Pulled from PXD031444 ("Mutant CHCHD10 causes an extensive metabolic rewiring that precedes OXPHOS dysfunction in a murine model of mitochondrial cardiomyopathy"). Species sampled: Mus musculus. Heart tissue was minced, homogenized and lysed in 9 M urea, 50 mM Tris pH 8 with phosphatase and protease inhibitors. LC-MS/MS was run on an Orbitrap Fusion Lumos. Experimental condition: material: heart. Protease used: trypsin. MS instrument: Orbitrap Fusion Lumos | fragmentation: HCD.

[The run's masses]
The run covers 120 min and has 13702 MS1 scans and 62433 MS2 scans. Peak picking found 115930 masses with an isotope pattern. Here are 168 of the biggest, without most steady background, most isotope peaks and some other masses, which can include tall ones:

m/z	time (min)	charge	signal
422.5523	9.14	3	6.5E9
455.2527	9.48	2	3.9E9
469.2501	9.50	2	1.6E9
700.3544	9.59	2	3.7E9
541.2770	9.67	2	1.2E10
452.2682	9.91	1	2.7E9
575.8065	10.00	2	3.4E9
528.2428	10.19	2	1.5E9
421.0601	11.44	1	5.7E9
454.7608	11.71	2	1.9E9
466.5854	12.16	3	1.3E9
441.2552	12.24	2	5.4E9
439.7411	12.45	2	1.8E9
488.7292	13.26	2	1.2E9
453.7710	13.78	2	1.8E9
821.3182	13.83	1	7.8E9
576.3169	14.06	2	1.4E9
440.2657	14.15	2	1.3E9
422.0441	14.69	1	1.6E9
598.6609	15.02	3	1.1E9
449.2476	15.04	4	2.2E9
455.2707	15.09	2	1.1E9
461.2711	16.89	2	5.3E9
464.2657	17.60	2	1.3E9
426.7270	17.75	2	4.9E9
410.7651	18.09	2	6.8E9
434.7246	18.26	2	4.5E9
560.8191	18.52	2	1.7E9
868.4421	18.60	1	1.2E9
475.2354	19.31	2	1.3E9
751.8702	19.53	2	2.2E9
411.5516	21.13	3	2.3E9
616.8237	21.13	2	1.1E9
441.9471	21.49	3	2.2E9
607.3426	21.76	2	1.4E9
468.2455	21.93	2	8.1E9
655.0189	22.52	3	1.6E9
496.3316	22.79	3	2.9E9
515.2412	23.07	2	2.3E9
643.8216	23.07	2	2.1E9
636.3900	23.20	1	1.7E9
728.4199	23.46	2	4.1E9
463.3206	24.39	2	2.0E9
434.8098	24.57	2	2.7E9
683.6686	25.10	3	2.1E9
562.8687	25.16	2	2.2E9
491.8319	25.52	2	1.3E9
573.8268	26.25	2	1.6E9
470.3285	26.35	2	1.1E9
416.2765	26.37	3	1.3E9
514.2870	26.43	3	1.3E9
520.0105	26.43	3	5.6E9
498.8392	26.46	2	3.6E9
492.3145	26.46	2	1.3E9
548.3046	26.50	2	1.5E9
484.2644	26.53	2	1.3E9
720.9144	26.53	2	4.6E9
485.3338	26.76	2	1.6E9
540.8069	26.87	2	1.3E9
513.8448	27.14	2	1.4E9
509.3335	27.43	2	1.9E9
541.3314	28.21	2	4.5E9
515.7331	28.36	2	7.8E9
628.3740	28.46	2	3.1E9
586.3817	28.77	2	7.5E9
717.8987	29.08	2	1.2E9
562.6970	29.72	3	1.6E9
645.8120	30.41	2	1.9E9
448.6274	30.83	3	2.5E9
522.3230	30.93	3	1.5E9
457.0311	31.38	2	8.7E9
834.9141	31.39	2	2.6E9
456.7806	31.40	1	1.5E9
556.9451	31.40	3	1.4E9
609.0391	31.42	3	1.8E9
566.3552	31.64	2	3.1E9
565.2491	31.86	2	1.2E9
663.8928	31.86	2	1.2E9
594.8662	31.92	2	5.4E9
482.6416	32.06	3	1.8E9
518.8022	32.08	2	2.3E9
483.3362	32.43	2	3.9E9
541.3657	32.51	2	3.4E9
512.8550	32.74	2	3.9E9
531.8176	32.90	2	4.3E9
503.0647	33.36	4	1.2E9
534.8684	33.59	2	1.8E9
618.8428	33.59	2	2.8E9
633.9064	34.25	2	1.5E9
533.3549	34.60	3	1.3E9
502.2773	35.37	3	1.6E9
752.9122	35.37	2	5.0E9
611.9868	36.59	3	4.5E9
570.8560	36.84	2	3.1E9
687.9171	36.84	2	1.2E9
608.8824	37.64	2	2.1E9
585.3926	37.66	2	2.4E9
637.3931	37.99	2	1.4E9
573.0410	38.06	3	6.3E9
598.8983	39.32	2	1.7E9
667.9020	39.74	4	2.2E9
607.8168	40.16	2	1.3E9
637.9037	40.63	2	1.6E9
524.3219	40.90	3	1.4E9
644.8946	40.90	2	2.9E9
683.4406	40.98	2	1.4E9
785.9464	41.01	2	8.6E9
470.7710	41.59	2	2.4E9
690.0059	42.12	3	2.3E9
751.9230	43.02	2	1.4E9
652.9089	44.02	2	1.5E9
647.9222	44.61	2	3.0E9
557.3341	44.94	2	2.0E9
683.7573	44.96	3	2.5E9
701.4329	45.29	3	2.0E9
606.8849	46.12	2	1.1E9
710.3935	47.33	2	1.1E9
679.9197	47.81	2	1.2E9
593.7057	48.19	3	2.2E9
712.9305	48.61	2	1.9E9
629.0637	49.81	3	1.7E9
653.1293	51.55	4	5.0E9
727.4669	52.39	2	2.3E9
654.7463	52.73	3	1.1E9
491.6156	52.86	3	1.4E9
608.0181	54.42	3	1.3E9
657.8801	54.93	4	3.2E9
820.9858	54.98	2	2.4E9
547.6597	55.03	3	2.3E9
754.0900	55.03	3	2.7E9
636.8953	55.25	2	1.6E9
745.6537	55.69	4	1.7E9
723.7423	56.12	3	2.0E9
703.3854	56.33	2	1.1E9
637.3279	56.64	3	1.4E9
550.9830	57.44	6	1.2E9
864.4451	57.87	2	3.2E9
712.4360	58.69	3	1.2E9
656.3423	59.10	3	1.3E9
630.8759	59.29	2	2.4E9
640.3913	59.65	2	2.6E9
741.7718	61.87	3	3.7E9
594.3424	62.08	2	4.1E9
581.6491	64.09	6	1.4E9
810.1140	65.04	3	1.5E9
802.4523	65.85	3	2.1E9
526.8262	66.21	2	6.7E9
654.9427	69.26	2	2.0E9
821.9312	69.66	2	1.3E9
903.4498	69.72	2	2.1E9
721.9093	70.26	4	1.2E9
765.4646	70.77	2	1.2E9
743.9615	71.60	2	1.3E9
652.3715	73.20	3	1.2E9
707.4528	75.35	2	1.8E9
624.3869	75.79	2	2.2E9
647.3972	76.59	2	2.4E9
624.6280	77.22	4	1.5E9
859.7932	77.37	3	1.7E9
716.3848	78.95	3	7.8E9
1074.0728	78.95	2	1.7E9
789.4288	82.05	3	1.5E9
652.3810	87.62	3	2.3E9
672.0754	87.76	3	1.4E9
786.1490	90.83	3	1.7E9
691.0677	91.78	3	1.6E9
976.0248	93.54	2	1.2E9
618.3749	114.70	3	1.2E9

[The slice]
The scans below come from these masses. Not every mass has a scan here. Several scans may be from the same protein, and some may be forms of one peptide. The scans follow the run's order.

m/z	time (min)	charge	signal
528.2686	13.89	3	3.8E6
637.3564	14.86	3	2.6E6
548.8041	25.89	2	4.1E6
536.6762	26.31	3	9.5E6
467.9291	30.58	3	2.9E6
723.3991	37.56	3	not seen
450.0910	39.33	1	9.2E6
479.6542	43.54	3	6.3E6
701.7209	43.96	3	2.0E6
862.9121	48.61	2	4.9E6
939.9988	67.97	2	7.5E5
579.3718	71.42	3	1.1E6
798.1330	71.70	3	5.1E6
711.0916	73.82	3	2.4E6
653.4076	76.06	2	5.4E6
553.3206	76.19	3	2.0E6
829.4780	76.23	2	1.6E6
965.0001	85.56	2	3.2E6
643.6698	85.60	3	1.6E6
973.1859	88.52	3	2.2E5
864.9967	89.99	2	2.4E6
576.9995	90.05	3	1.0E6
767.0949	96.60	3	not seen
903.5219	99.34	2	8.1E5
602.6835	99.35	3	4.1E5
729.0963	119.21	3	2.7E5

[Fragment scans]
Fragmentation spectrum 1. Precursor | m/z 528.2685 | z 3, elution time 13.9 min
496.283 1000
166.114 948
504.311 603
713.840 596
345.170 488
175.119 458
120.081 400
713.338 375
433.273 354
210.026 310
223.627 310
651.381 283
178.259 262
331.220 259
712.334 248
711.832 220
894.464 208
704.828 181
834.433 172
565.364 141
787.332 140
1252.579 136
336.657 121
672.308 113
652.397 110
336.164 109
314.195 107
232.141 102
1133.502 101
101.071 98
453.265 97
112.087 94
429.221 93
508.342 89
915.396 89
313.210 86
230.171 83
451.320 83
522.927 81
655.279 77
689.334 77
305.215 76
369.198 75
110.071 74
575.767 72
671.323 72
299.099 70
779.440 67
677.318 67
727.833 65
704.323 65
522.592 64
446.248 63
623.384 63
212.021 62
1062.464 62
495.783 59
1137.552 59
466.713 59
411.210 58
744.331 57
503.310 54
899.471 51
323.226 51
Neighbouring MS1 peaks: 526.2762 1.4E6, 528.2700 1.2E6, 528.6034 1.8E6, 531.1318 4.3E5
Likeliest peptide: [TMTpro]-QAFQDQDDRR, 99%
From: Glucose-fructose oxidoreductase domain-containing protein 1 (Gfod1, Q3UHD2)
Assigned peaks: immonium Q 101.071, immonium R-NH3 112.087, immonium F 120.081, y2 2+ 166.114, y1 175.119, y3 2+ 223.627, whole tag 305.215, y2-H2O 313.210, y2-NH3 314.195, y2 331.220, y5-H2O 2+ 336.164, y5-NH3 2+ 336.657, y5 2+ 345.170, y3-NH3 429.221, b1 433.273, y3 446.248, y7 2+ 466.713, b2 504.311, parent-NH3 3+ 522.592, parent-NH3 3+ 13C 522.927, y9 2+ 575.767, a3 623.384, b3 651.381, y5-H2O 671.323, y5-NH3 672.308, y5 689.334, b4 779.440, y6-NH3 787.332, b5 894.464, y7-NH3 915.396, y8-NH3 1062.464, y9-NH3 1133.502, b7 1137.552, b8 1252.579

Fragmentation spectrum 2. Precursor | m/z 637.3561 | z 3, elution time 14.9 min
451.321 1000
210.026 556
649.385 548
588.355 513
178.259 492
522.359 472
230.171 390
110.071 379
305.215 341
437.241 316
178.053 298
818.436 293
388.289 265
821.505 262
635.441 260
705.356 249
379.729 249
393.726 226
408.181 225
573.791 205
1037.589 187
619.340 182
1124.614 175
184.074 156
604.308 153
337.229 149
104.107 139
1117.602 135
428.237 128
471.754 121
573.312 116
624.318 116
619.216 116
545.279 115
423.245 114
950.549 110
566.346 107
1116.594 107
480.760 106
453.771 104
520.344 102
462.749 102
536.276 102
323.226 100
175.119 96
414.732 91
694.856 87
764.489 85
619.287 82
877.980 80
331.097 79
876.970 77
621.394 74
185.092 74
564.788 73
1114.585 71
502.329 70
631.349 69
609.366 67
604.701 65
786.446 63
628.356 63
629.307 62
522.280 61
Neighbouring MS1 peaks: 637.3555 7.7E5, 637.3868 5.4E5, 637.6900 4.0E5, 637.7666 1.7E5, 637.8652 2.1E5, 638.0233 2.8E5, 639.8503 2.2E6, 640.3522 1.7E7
Likeliest peptide: [TMTpro]-KSEHSSEGELAK[TMTpro], 70%; else K[TMTpro]SEHSSEGELAK[TMTpro], 30%
From: Basigin (Bsg, P18572)
Assigned peaks (first sequence): immonium H 110.071, whole tag 305.215, b4 2+ 393.726, b5-H2O 2+ 428.237, b5 2+ 437.241, y1 451.321, b6-H2O 2+ 471.754, b6 2+ 480.760, b2-H2O 502.329, b2 520.344, y2 522.359, b7-H2O 2+ 536.276, b7 2+ 545.279, b8-H2O 2+ 564.788, b8 2+ 573.791, a3 621.394, b9-H2O 2+ 629.307, y3 635.441, b3 649.385, b10 2+ 694.856, y4 764.489, b4 786.446, y5 821.505, y6 950.549, y7 1037.589, y8 1124.614

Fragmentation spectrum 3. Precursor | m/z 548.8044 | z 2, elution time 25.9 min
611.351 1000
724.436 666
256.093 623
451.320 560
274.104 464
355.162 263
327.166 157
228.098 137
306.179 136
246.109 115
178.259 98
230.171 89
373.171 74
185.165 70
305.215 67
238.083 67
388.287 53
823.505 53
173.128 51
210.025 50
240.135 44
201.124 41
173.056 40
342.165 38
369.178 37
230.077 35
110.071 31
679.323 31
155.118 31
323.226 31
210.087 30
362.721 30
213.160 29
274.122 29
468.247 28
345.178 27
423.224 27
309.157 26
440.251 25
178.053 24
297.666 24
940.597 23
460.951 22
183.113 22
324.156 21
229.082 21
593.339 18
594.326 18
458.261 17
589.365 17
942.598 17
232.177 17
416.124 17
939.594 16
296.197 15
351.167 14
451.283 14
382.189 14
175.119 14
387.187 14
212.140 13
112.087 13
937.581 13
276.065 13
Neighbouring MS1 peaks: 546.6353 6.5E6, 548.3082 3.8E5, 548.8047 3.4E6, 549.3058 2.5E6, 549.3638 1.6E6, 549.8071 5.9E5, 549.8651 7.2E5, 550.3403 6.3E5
Likeliest peptide: DGTVLC[Carbamidomethyl]K[TMTpro], 98%
From: Transgelin-2 (Tagln2, Q9WVA4) (or a close relative)
Assigned peaks: b2 173.056, TV-CO internal 173.128, TV-H2O internal 183.113, VL-CO internal 185.165, TV internal 201.124, VL internal 213.160, a3 246.109, b3-H2O 256.093, b3 274.104, LC[Carbamidomethyl] internal 274.122, whole tag 305.215, a4 345.178, b4-H2O 355.162, b4 373.171, y1 451.320, b5-H2O 468.247, y2-H2O 593.339, y2-NH3 594.326, y2 611.351, y3 724.436, y4 823.505

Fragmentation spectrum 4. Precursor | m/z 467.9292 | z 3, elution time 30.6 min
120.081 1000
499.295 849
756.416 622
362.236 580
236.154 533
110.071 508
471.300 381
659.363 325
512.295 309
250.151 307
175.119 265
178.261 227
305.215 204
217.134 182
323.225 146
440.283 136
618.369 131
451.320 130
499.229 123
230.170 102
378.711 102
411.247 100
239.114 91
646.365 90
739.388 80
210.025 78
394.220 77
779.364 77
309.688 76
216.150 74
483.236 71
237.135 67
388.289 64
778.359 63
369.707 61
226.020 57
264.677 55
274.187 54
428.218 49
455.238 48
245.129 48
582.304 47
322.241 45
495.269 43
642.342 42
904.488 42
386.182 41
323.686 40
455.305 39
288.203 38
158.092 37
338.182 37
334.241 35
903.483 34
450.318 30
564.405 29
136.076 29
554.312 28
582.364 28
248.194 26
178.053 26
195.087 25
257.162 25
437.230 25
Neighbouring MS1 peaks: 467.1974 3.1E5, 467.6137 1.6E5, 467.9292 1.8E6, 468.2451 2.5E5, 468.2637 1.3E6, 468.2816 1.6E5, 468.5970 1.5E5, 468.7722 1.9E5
Likeliest peptide: [TMTpro]-GHFPFTHVR, 99%
From: Adapter molecule crk (Crk, Q64010)
Assigned peaks: immonium H 110.071, immonium F 120.081, y1-NH3 158.092, y1 175.119, FP-CO internal 217.134, HV internal 237.135, TH internal 239.114, FP internal 245.129, b2 2+ 250.151, y2-NH3 257.162, y2 274.187, whole tag 305.215, b3 2+ 323.686, a1 334.241, THV internal 338.182, b1 362.236, y6-H2O 2+ 369.707, y6 2+ 378.711, FTH internal 386.182, y3-NH3 394.220, y3 411.247, a2 471.300, PFTH internal 483.236, y4-NH3 495.269, b2 499.295, y4 512.295, PFTHV internal 582.304, a3 618.369, y5-NH3 642.342, b3 646.365, y5 659.363, y6-NH3 739.388, y6 756.416, y7 903.483

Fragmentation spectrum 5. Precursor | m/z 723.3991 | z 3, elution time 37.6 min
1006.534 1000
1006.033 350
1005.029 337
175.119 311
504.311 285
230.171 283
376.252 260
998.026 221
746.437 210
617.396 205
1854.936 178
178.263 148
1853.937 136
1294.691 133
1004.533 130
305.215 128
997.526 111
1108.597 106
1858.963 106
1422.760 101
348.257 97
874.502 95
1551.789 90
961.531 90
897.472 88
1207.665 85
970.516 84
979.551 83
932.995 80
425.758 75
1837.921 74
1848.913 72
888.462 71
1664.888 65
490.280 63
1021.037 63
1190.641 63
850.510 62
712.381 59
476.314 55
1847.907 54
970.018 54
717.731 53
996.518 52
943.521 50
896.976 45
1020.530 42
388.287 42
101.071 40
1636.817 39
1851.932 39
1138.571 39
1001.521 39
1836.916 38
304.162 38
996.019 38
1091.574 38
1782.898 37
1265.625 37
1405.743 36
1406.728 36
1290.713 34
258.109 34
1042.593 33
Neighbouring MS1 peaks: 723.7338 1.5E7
Likeliest peptide: [TMTpro]-AQLEQSVEENK[TMTpro]ER, 99%
From: Neurabin-2 (Ppp1r9b, Q6R891)
Assigned peaks: immonium Q 101.071, y1 175.119, EQ internal 258.109, y2 304.162, whole tag 305.215, a1 348.257, b1 376.252, y4 2+ 425.758, a2 476.314, y5 2+ 490.280, b2 504.311, b3 617.396, parent-NH3 3+ 717.731, b4 746.437, y4 850.510, b5 874.502, y12-NH3 2+ 888.462, y12 2+ 896.976, y12 2+ 13C 897.472, b6-H2O 943.521, b6 961.531, y5 979.551, b7-H2O 1042.593, y6-NH3 1091.574, y6 1108.597, y7-NH3 1190.641, y7 1207.665, y8 1294.691, y9 1422.760, y10 1551.789, y11 1664.888

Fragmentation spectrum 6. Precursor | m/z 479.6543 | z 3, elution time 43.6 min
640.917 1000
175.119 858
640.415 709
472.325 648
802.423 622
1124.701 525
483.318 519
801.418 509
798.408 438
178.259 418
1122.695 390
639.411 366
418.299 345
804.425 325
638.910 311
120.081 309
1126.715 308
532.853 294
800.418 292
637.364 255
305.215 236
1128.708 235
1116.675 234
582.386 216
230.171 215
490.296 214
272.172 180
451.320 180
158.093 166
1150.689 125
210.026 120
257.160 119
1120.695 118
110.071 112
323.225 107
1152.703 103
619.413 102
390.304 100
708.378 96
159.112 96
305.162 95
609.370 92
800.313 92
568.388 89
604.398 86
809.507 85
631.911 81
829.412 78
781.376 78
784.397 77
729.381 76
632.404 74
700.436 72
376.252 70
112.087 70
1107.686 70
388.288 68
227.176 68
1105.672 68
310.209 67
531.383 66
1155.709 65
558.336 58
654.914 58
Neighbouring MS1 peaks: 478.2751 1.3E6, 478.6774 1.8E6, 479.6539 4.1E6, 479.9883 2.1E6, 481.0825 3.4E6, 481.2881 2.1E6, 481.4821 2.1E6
Likeliest peptide: [TMTpro]-K[TMTpro]LDVVVR, 95%
From: Neurabin-2 (Ppp1r9b, Q6R891)
Assigned peaks: immonium R-NH3 112.087, y1-NH3 158.093, y1 175.119, y2-NH3 257.160, whole tag 305.215, y4 472.325, b3 2+ 483.318, b4 2+ 532.853, b5 2+ 582.386, y6 700.436

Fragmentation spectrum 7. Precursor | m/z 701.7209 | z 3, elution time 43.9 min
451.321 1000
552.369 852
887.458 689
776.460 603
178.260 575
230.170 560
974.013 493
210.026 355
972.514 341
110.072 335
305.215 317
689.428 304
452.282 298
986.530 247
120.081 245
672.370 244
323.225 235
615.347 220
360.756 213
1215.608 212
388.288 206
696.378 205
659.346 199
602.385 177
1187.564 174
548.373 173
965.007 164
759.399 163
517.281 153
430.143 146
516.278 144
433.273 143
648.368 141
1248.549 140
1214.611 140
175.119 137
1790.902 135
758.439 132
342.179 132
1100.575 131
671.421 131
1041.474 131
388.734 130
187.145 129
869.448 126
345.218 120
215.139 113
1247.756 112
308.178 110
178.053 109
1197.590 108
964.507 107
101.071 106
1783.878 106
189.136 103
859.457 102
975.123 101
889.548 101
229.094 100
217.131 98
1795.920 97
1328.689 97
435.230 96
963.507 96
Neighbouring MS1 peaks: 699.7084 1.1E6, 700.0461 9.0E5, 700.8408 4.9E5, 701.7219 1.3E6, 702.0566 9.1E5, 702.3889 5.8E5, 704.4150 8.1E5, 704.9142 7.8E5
Likeliest peptide: [TMTpro]-FYGSQVNNISHTK[TMTpro], 99%
From: Actin nucleation-promoting factor WASL (Wasl, Q91YD9)
Assigned peaks: immonium Q 101.071, immonium H 110.072, immonium F 120.081, NN internal 229.094, whole tag 305.215, QVN internal 342.179, y3 2+ 345.218, y4 2+ 388.734, y1 451.321, b1 452.282, y2 552.369, b2 615.347, y3-H2O 671.421, b3 672.370, y3 689.428, b4 759.399, y4 776.460, b5-H2O 869.448, b5 887.458, y5 889.548, b6 986.530, b7 1100.575, b8-NH3 1197.590, b8 1214.611

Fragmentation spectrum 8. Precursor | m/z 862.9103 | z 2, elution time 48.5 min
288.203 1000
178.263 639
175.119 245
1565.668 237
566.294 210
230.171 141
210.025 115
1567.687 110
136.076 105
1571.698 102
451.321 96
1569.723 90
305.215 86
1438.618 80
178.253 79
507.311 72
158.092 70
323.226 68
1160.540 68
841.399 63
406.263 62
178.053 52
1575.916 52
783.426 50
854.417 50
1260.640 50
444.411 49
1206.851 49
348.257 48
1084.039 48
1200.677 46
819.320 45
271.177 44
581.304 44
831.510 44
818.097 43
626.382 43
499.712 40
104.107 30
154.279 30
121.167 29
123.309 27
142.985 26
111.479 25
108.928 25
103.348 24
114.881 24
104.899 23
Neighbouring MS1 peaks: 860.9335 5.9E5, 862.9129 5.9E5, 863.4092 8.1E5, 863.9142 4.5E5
Likeliest peptide: [TMTpro]-TTFEC[Carbamidomethyl]TDYDLR, 99%
From: Transcription termination factor 2, mitochondrial (Mterf2, Q8BKY8)
Assigned peaks: immonium Y 136.076, y1-NH3 158.092, y1 175.119, y2-NH3 271.177, y2 288.203, whole tag 305.215, b1 406.263, b2 507.311, y4 566.294, a3 626.382, b4 783.426

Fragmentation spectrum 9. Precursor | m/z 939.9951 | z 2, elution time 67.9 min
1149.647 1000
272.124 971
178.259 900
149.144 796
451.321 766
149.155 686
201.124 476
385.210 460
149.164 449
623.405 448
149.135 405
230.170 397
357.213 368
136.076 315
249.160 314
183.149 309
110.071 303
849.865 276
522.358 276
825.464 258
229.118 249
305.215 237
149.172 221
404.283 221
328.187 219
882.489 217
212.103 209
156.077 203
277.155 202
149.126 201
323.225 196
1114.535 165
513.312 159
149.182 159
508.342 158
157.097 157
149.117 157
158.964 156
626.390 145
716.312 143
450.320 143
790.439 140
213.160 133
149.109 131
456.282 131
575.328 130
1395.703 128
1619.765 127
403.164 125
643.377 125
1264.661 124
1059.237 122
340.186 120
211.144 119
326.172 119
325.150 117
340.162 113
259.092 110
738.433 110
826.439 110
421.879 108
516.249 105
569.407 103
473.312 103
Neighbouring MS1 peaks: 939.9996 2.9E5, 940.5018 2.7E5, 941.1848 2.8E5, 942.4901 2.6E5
Likeliest peptide: GVDIVMDPLGGSDTAK[TMTpro], 99%
From: Synaptic vesicle membrane protein VAT-1 homolog (Vat1, Q62465)
Assigned peaks: b2 157.097, b3 272.124, whole tag 305.215, DPL internal 326.172, VDI internal 328.187, a4 357.213, b4 385.210, y1 451.321, y2 522.358, y9 2+ 575.328, y3 623.405, y4 738.433, y5 825.464, y6 882.489, y9 1149.647, y10 1264.661, y11 1395.703

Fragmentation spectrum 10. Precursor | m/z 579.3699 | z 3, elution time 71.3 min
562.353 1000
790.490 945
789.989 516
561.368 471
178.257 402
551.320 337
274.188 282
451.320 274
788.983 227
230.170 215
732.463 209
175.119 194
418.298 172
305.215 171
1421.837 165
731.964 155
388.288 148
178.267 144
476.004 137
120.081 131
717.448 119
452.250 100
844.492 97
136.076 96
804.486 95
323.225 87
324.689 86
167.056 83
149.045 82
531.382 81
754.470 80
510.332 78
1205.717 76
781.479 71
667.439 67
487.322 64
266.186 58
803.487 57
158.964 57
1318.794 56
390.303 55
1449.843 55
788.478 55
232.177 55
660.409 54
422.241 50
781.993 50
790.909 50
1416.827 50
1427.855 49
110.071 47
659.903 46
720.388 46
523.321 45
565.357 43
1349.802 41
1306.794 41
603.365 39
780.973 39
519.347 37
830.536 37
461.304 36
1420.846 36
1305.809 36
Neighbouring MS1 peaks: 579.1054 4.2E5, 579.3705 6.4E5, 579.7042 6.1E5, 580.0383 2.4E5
Likeliest peptide: [TMTpro]-LIGELAK[TMTpro]EVR, 99%
From: Protein S100-A13 (S100a13, P97352)
Assigned peaks: y1 175.119, y2 274.188, whole tag 305.215, a1 390.303, b1 418.298, y6 2+ 510.332, b2 531.382, y8 2+ 603.365, y9 2+ 659.903, y9 2+ 13C 660.409, b7 2+ 667.439, b4 717.448, b8 2+ 731.964, b8 2+ 13C 732.463, b5 830.536, y8 1205.717, y9 1318.794

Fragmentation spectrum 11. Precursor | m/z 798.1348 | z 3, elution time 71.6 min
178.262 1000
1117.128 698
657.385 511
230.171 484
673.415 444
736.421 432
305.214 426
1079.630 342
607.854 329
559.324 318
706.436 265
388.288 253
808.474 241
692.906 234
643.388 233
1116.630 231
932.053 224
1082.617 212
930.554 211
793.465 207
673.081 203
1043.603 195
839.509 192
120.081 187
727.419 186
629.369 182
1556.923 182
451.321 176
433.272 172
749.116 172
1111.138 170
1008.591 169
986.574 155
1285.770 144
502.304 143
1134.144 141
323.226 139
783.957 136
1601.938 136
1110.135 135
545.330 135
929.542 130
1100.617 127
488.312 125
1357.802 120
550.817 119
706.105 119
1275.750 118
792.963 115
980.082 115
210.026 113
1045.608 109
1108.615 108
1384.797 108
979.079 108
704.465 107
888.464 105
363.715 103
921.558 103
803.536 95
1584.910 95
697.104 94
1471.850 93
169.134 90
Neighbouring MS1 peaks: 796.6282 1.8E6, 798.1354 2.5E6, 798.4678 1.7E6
Likeliest peptide: [TMTpro]-QGRPLFNPVASLK[TMTpro]VEE, 99%
From: Transcription termination factor 2, mitochondrial (Mterf2, Q8BKY8)
Assigned peaks: immonium F 120.081, whole tag 305.214, b4-NH3 2+ 363.715, b1 433.272, b6 2+ 502.304, b7-NH3 2+ 550.817, b7 2+ 559.324, b8 2+ 607.854, b3-NH3 629.369, b9 2+ 657.385, b10 2+ 692.906, ASLK[TMTpro] internal 704.465, b11-H2O 2+ 727.419, b11 2+ 736.421, b12-H2O 2+ 783.957, b12 2+ 792.963, b12 2+ 13C 793.465, y4 808.474, b5-NH3 839.509, y5 921.558, b6-NH3 986.574, y6 1008.591, y7 1079.630, b7-NH3 1100.617, y9 1275.750, b10 1384.797, b11 1471.850, a12 1556.923, b12 1584.910

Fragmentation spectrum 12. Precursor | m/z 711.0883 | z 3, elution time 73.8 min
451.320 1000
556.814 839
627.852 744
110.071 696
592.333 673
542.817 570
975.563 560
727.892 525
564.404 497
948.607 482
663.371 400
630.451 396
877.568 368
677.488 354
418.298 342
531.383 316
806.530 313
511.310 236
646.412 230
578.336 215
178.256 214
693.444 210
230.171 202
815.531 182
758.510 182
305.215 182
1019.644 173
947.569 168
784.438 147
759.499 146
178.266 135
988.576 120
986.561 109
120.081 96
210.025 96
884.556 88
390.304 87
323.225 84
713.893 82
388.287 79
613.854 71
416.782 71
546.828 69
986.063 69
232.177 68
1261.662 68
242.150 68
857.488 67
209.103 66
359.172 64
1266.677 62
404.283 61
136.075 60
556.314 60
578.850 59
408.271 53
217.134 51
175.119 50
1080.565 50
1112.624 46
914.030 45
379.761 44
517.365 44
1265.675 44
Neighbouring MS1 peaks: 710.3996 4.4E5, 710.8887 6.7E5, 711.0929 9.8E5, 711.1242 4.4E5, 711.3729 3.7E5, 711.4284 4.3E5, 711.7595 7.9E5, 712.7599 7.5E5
Likeliest peptide: [TMTpro]-ILVQGC[Carbamidomethyl]HAAAELIK[TMTpro], 99%
From: Beta-2-syntrophin (Sntb2, Q61235)
Assigned peaks: immonium H 110.071, HA internal 209.103, whole tag 305.215, a1 390.304, b1 418.298, y1 451.320, b2 531.383, b7 2+ 556.814, y2 564.404, y8 2+ 578.850, b8 2+ 592.333, b9 2+ 627.852, b3 630.451, b10 2+ 663.371, y3 677.488, b11 2+ 727.892, b4 758.510, b12 2+ 784.438, y4 806.530, b5 815.531, y13 2+ 857.488, y5 877.568, a6 947.569, y6 948.607, b6 975.563, y7 1019.644, b7 1112.624

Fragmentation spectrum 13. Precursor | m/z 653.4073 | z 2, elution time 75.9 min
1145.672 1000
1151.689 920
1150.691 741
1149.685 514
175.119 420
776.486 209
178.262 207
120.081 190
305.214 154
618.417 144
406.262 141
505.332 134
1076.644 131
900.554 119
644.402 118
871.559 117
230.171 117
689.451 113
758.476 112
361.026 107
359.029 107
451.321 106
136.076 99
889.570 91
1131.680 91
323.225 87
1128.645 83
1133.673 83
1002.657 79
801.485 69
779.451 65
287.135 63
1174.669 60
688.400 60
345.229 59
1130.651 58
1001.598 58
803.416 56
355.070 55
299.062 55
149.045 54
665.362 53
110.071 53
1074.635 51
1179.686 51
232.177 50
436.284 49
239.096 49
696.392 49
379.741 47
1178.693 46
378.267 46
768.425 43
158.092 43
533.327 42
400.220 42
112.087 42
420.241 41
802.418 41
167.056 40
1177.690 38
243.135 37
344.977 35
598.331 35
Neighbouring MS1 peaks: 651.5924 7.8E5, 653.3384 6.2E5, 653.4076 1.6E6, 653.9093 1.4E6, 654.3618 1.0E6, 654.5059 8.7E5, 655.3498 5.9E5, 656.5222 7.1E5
Likeliest peptide: [TMTpro]-TVIASILER, 99%
From: Transcription termination factor 2, mitochondrial (Mterf2, Q8BKY8)
Assigned peaks: immonium R-NH3 112.087, y1-NH3 158.092, y1 175.119, y2-NH3 287.135, whole tag 305.214, a1 378.267, y3-NH3 400.220, b1 406.262, b2 505.332, b3 618.417, parent-H2O 2+ 644.402, y6 688.400, b4 689.451, b5-H2O 758.476, b5 776.486, y7 801.485, b6-H2O 871.559, b6 889.570, y8 900.554, b7 1002.657

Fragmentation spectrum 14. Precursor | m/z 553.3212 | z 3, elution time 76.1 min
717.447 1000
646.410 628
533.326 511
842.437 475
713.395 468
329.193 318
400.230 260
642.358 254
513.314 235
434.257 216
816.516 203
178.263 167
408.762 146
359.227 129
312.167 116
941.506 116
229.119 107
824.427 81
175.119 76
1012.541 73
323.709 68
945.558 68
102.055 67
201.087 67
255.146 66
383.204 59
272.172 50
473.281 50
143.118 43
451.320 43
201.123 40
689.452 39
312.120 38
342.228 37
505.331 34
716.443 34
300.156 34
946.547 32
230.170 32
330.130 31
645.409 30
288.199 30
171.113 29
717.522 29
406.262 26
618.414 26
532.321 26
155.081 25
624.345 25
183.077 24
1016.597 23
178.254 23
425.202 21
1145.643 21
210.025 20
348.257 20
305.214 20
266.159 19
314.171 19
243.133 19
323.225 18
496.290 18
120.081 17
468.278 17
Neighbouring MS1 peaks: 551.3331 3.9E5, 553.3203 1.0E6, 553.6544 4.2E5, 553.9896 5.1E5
Likeliest peptide: [TMTpro]-EVLAVEAELAGPR, 99%
From: Required for excision 1-B domain-containing protein (Rex1bd, Q9CYZ6)
Assigned peaks: immonium E 102.055, AV-CO internal 143.118, GP internal 155.081, AV internal 171.113, y1 175.119, EA-H2O internal 183.077, EA internal 201.087, VE-CO internal 201.123, VE internal 229.119, EL internal 243.133, y2-NH3 255.146, y2 272.172, AVE internal 300.156, whole tag 305.214, EAE-H2O internal 312.120, y3-NH3 312.167, AEL internal 314.171, y3 329.193, EAE internal 330.130, y4-NH3 383.204, y4 400.230, a1 406.262, b1 434.257, y5-NH3 496.290, a2 505.331, y5 513.314, b2 533.326, a3 618.414, y6-H2O 624.345, y6 642.358, b3 646.410, a4 689.452, y7 713.395, b4 717.447, b5 816.516, y8-H2O 824.427, y8 842.437, y9 941.506, b6 945.558, y10 1012.541, b7 1016.597, b8 1145.643

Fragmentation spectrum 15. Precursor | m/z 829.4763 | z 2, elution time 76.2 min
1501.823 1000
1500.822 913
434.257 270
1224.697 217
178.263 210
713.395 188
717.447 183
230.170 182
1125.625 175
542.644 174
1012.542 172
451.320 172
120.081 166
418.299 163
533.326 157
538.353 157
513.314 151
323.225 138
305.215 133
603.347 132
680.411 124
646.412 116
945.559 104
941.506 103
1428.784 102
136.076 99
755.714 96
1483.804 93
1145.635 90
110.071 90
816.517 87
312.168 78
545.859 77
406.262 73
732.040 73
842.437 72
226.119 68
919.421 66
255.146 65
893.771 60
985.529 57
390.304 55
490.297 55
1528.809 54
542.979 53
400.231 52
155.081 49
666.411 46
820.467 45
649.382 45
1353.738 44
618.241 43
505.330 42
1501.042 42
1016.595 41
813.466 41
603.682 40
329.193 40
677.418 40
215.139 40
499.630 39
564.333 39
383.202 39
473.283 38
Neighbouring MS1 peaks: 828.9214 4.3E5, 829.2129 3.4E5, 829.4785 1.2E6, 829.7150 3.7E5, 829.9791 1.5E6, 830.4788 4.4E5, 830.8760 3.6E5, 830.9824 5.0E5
The same neutral mass as scan 14, in a different charge state and at about the same time. The peaks in common include scan 14's b8, y3, y4, y5, y7, y8, y9 and y10.
Likeliest peptide: [TMTpro]-EVLAVEAELAGPR, 99%
From: Required for excision 1-B domain-containing protein (Rex1bd, Q9CYZ6)
Assigned peaks: AGP internal 226.119, y2-NH3 255.146, whole tag 305.215, y3-NH3 312.168, y3 329.193, y4-NH3 383.202, y4 400.231, a1 406.262, b1 434.257, a2 505.330, y5 513.314, b2 533.326, b3 646.412, y7 713.395, b4 717.447, b5 816.517, parent-H2O 2+ 820.467, y8 842.437, y9 941.506, b6 945.559, y10 1012.542, b7 1016.595, y11 1125.625, b8 1145.635, y12 1224.697

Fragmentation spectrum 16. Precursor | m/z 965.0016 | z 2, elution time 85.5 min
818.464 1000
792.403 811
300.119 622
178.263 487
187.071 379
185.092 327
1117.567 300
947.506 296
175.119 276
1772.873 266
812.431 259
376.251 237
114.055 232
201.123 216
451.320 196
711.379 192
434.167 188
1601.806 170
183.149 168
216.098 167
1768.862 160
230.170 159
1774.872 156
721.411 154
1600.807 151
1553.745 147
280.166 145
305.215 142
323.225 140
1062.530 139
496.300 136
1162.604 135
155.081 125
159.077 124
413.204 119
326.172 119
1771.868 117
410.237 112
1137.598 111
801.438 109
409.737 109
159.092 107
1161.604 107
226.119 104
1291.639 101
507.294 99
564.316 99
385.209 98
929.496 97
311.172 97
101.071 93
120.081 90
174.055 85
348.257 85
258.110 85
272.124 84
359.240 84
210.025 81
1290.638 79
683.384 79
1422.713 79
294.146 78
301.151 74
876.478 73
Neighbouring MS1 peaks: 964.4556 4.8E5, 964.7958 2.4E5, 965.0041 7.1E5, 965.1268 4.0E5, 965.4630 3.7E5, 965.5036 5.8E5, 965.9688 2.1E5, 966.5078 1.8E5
Likeliest peptide: [TMTpro]-AMGFTPLDMGSLASAR, 90%
From: Metalloreductase STEAP3 (Steap3, Q8CI59)
Assigned peaks: immonium F 120.081, y1 175.119, whole tag 305.215, PLD internal 326.172, a1 348.257, b1 376.251, b2 507.294, b3 564.316, a4 683.384, b4 711.379, y8 792.403, b5 812.431, y11 1117.567, b8 1137.598, y14 1422.713, y15 1553.745

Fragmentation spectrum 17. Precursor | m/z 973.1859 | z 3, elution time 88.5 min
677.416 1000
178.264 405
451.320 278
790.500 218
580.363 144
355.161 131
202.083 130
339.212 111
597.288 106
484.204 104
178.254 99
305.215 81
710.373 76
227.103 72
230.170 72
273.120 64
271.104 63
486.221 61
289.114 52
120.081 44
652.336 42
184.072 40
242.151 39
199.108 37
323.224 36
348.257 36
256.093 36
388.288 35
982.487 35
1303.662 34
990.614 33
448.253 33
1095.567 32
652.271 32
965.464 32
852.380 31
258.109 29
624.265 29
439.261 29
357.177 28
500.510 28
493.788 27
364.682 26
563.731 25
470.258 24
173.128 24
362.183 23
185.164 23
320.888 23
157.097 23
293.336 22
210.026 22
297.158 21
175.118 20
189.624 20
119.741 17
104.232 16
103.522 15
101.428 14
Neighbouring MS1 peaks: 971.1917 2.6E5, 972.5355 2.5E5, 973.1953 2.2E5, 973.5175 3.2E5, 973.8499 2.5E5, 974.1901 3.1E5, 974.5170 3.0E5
Likeliest peptide: NSAPEQELLLQDTTSVSNSLLPEK[TMTpro], 90%
From: Glucose-fructose oxidoreductase domain-containing protein 1 (Gfod1, Q3UHD2)
Assigned peaks: b2-H2O 184.072, PE-CO internal 199.108, b2 202.083, PE internal 227.103, LQ internal 242.151, b3-NH3 256.093, EQ internal 258.109, SNS-H2O internal 271.104, b3 273.120, SNS internal 289.114, whole tag 305.215, y3 2+ 339.212, PEQ internal 355.161, LQD internal 357.177, y1 451.320, LLQD internal 470.258, PEQE internal 484.204, y2 580.363, PEQEL internal 597.288, y3 677.416, PEQELL internal 710.373, y4 790.500, b8-NH3 852.380, b9-NH3 965.464, b9 982.487, y6 990.614, b10 1095.567

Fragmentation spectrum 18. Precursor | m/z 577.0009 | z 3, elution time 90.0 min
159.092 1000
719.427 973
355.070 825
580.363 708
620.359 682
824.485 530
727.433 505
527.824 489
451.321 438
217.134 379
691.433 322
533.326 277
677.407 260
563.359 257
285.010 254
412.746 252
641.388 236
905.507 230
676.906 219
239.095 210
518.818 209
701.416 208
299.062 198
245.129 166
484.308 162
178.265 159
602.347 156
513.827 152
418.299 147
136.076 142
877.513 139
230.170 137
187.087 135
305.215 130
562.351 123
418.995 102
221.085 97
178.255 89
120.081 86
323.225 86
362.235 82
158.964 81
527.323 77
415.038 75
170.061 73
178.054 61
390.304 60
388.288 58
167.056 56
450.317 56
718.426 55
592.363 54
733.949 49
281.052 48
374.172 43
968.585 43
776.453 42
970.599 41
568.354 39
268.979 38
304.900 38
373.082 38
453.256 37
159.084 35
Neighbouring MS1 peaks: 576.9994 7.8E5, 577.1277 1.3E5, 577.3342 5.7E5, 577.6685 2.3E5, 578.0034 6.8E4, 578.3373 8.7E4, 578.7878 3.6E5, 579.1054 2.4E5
Likeliest peptide: [TMTpro]-IDSVWPFEK[TMTpro], 99%
From: Synaptic vesicle membrane protein VAT-1 homolog (Vat1, Q62465)
Assigned peaks: immonium F 120.081, immonium W 159.092, PF-CO internal 217.134, PF internal 245.129, whole tag 305.215, PFE internal 374.172, a1 390.304, y4 2+ 412.746, b1 418.299, y1 451.321, b2 533.326, y2-H2O 562.351, y2 580.363, a3 592.363, b3-H2O 602.347, b3 620.359, a4 691.433, b4-H2O 701.416, b4 719.427, y3 727.433, y4 824.485, a5 877.513, b5 905.507

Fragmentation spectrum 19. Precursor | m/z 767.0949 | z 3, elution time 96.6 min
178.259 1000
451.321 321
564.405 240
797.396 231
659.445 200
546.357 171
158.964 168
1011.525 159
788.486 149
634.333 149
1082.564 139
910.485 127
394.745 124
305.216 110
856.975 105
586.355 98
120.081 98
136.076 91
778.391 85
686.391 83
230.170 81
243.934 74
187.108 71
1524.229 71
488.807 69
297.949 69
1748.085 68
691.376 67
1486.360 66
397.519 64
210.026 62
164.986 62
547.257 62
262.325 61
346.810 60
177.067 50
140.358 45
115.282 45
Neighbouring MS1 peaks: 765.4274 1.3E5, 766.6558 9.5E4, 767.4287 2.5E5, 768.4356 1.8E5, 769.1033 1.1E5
Likeliest peptide: [TMTpro]-VAALEASGTLATLYPGAFSR, 90%
From: MMS19 nucleotide excision repair protein homolog (Mms19, Q9D071)
Assigned peaks: immonium F 120.081, immonium Y 136.076, whole tag 305.216, b3 546.357, y6 634.333, b4 659.445, b5 788.486, y7 797.396, y8 910.485, y9 1011.525, y10 1082.564

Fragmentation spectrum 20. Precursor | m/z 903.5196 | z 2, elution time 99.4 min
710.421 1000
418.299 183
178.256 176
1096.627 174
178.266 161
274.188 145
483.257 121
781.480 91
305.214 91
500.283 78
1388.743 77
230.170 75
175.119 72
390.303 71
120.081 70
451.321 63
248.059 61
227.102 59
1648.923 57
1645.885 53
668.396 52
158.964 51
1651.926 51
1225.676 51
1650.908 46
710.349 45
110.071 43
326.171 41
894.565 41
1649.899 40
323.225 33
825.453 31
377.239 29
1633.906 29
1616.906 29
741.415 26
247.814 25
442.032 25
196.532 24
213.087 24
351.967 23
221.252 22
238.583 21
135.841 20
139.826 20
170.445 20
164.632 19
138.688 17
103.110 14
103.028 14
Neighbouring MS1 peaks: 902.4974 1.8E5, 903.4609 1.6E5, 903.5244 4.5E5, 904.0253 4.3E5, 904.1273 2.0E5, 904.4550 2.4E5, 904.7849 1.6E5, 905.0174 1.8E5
Likeliest peptide: [TMTpro]-LYSLLSDPIPEVR, 99%
From: Regulatory-associated protein of mTOR (Rptor, Q8K4Q0)
Assigned peaks: y1 175.119, DP internal 213.087, PE internal 227.102, y2 274.188, whole tag 305.214, DPI internal 326.171, a1 390.303, b1 418.299, y4-NH3 483.257, y4 500.283, b3 668.396, y6 710.421, b4 781.480, y7 825.453, b5 894.565, b7 1096.627, y11 1225.676, y12 1388.743

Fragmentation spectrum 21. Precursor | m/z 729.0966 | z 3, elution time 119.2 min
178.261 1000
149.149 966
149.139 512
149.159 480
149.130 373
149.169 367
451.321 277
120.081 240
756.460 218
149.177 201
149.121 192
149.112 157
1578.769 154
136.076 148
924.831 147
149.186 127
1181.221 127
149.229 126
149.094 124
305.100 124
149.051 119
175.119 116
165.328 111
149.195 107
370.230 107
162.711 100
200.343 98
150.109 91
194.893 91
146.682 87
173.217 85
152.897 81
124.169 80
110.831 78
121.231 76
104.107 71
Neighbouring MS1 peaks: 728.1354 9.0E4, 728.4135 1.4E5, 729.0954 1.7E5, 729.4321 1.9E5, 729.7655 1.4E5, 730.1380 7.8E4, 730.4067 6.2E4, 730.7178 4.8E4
Likeliest peptide: unassigned

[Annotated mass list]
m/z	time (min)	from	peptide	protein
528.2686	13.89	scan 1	[TMTpro]-QAFQDQDDRR	Gfod1
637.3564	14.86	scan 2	[TMTpro]-KSEHSSEGELAK[TMTpro] (site uncertain)	Bsg
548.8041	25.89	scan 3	DGTVLC[Carbamidomethyl]K[TMTpro]	Tagln2 (or a close relative)
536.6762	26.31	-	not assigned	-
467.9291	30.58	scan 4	[TMTpro]-GHFPFTHVR	Crk
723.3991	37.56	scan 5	[TMTpro]-AQLEQSVEENK[TMTpro]ER	Ppp1r9b
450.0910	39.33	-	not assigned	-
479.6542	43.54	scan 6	[TMTpro]-K[TMTpro]LDVVVR	Ppp1r9b
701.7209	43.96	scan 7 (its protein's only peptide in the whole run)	[TMTpro]-FYGSQVNNISHTK[TMTpro]	Wasl (rests on one peptide)
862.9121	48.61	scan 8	[TMTpro]-TTFEC[Carbamidomethyl]TDYDLR	Mterf2
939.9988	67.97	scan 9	GVDIVMDPLGGSDTAK[TMTpro]	Vat1
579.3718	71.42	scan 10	[TMTpro]-LIGELAK[TMTpro]EVR	S100a13
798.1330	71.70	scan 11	[TMTpro]-QGRPLFNPVASLK[TMTpro]VEE	Mterf2
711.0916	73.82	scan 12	[TMTpro]-ILVQGC[Carbamidomethyl]HAAAELIK[TMTpro]	Sntb2
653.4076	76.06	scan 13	[TMTpro]-TVIASILER	Mterf2
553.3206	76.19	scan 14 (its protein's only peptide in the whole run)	[TMTpro]-EVLAVEAELAGPR	Rex1bd (rests on one peptide)
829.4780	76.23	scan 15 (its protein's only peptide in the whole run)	[TMTpro]-EVLAVEAELAGPR	Rex1bd (rests on one peptide)
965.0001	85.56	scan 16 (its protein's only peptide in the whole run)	[TMTpro]-AMGFTPLDMGSLASAR	Steap3 (rests on one peptide)
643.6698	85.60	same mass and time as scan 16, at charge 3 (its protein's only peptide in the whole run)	[TMTpro]-AMGFTPLDMGSLASAR	Steap3 (rests on one peptide)
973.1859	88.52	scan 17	NSAPEQELLLQDTTSVSNSLLPEK[TMTpro]	Gfod1
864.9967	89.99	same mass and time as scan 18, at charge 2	[TMTpro]-IDSVWPFEK[TMTpro]	Vat1
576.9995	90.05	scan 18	[TMTpro]-IDSVWPFEK[TMTpro]	Vat1
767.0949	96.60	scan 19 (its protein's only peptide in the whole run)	[TMTpro]-VAALEASGTLATLYPGAFSR	Mms19 (rests on one peptide)
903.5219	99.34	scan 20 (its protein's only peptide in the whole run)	[TMTpro]-LYSLLSDPIPEVR	Rptor (rests on one peptide)
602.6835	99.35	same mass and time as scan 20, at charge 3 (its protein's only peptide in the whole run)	[TMTpro]-LYSLLSDPIPEVR	Rptor (rests on one peptide)
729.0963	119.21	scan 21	not assigned	-

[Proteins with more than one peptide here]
- Scans 1 and 17: 2 peptides of Glucose-fructose oxidoreductase domain-containing protein 1 (Gfod1, Q3UHD2). These scans cover residues 270-293 and 315-324 of its 390 residues.
- Scans 5 and 6: 2 peptides of Neurabin-2 (Ppp1r9b, Q6R891). These scans cover residues 182-188 and 707-719 of its 817 residues.
- Scans 8, 11 and 13: 3 peptides of Transcription termination factor 2, mitochondrial (Mterf2, Q8BKY8). These scans cover residues 92-100, 272-282 and 370-385 of its 385 residues.
- Scans 9 and 18: 2 peptides of Synaptic vesicle membrane protein VAT-1 homolog (Vat1, Q62465). These scans cover residues 269-284 and 371-379 of its 406 residues.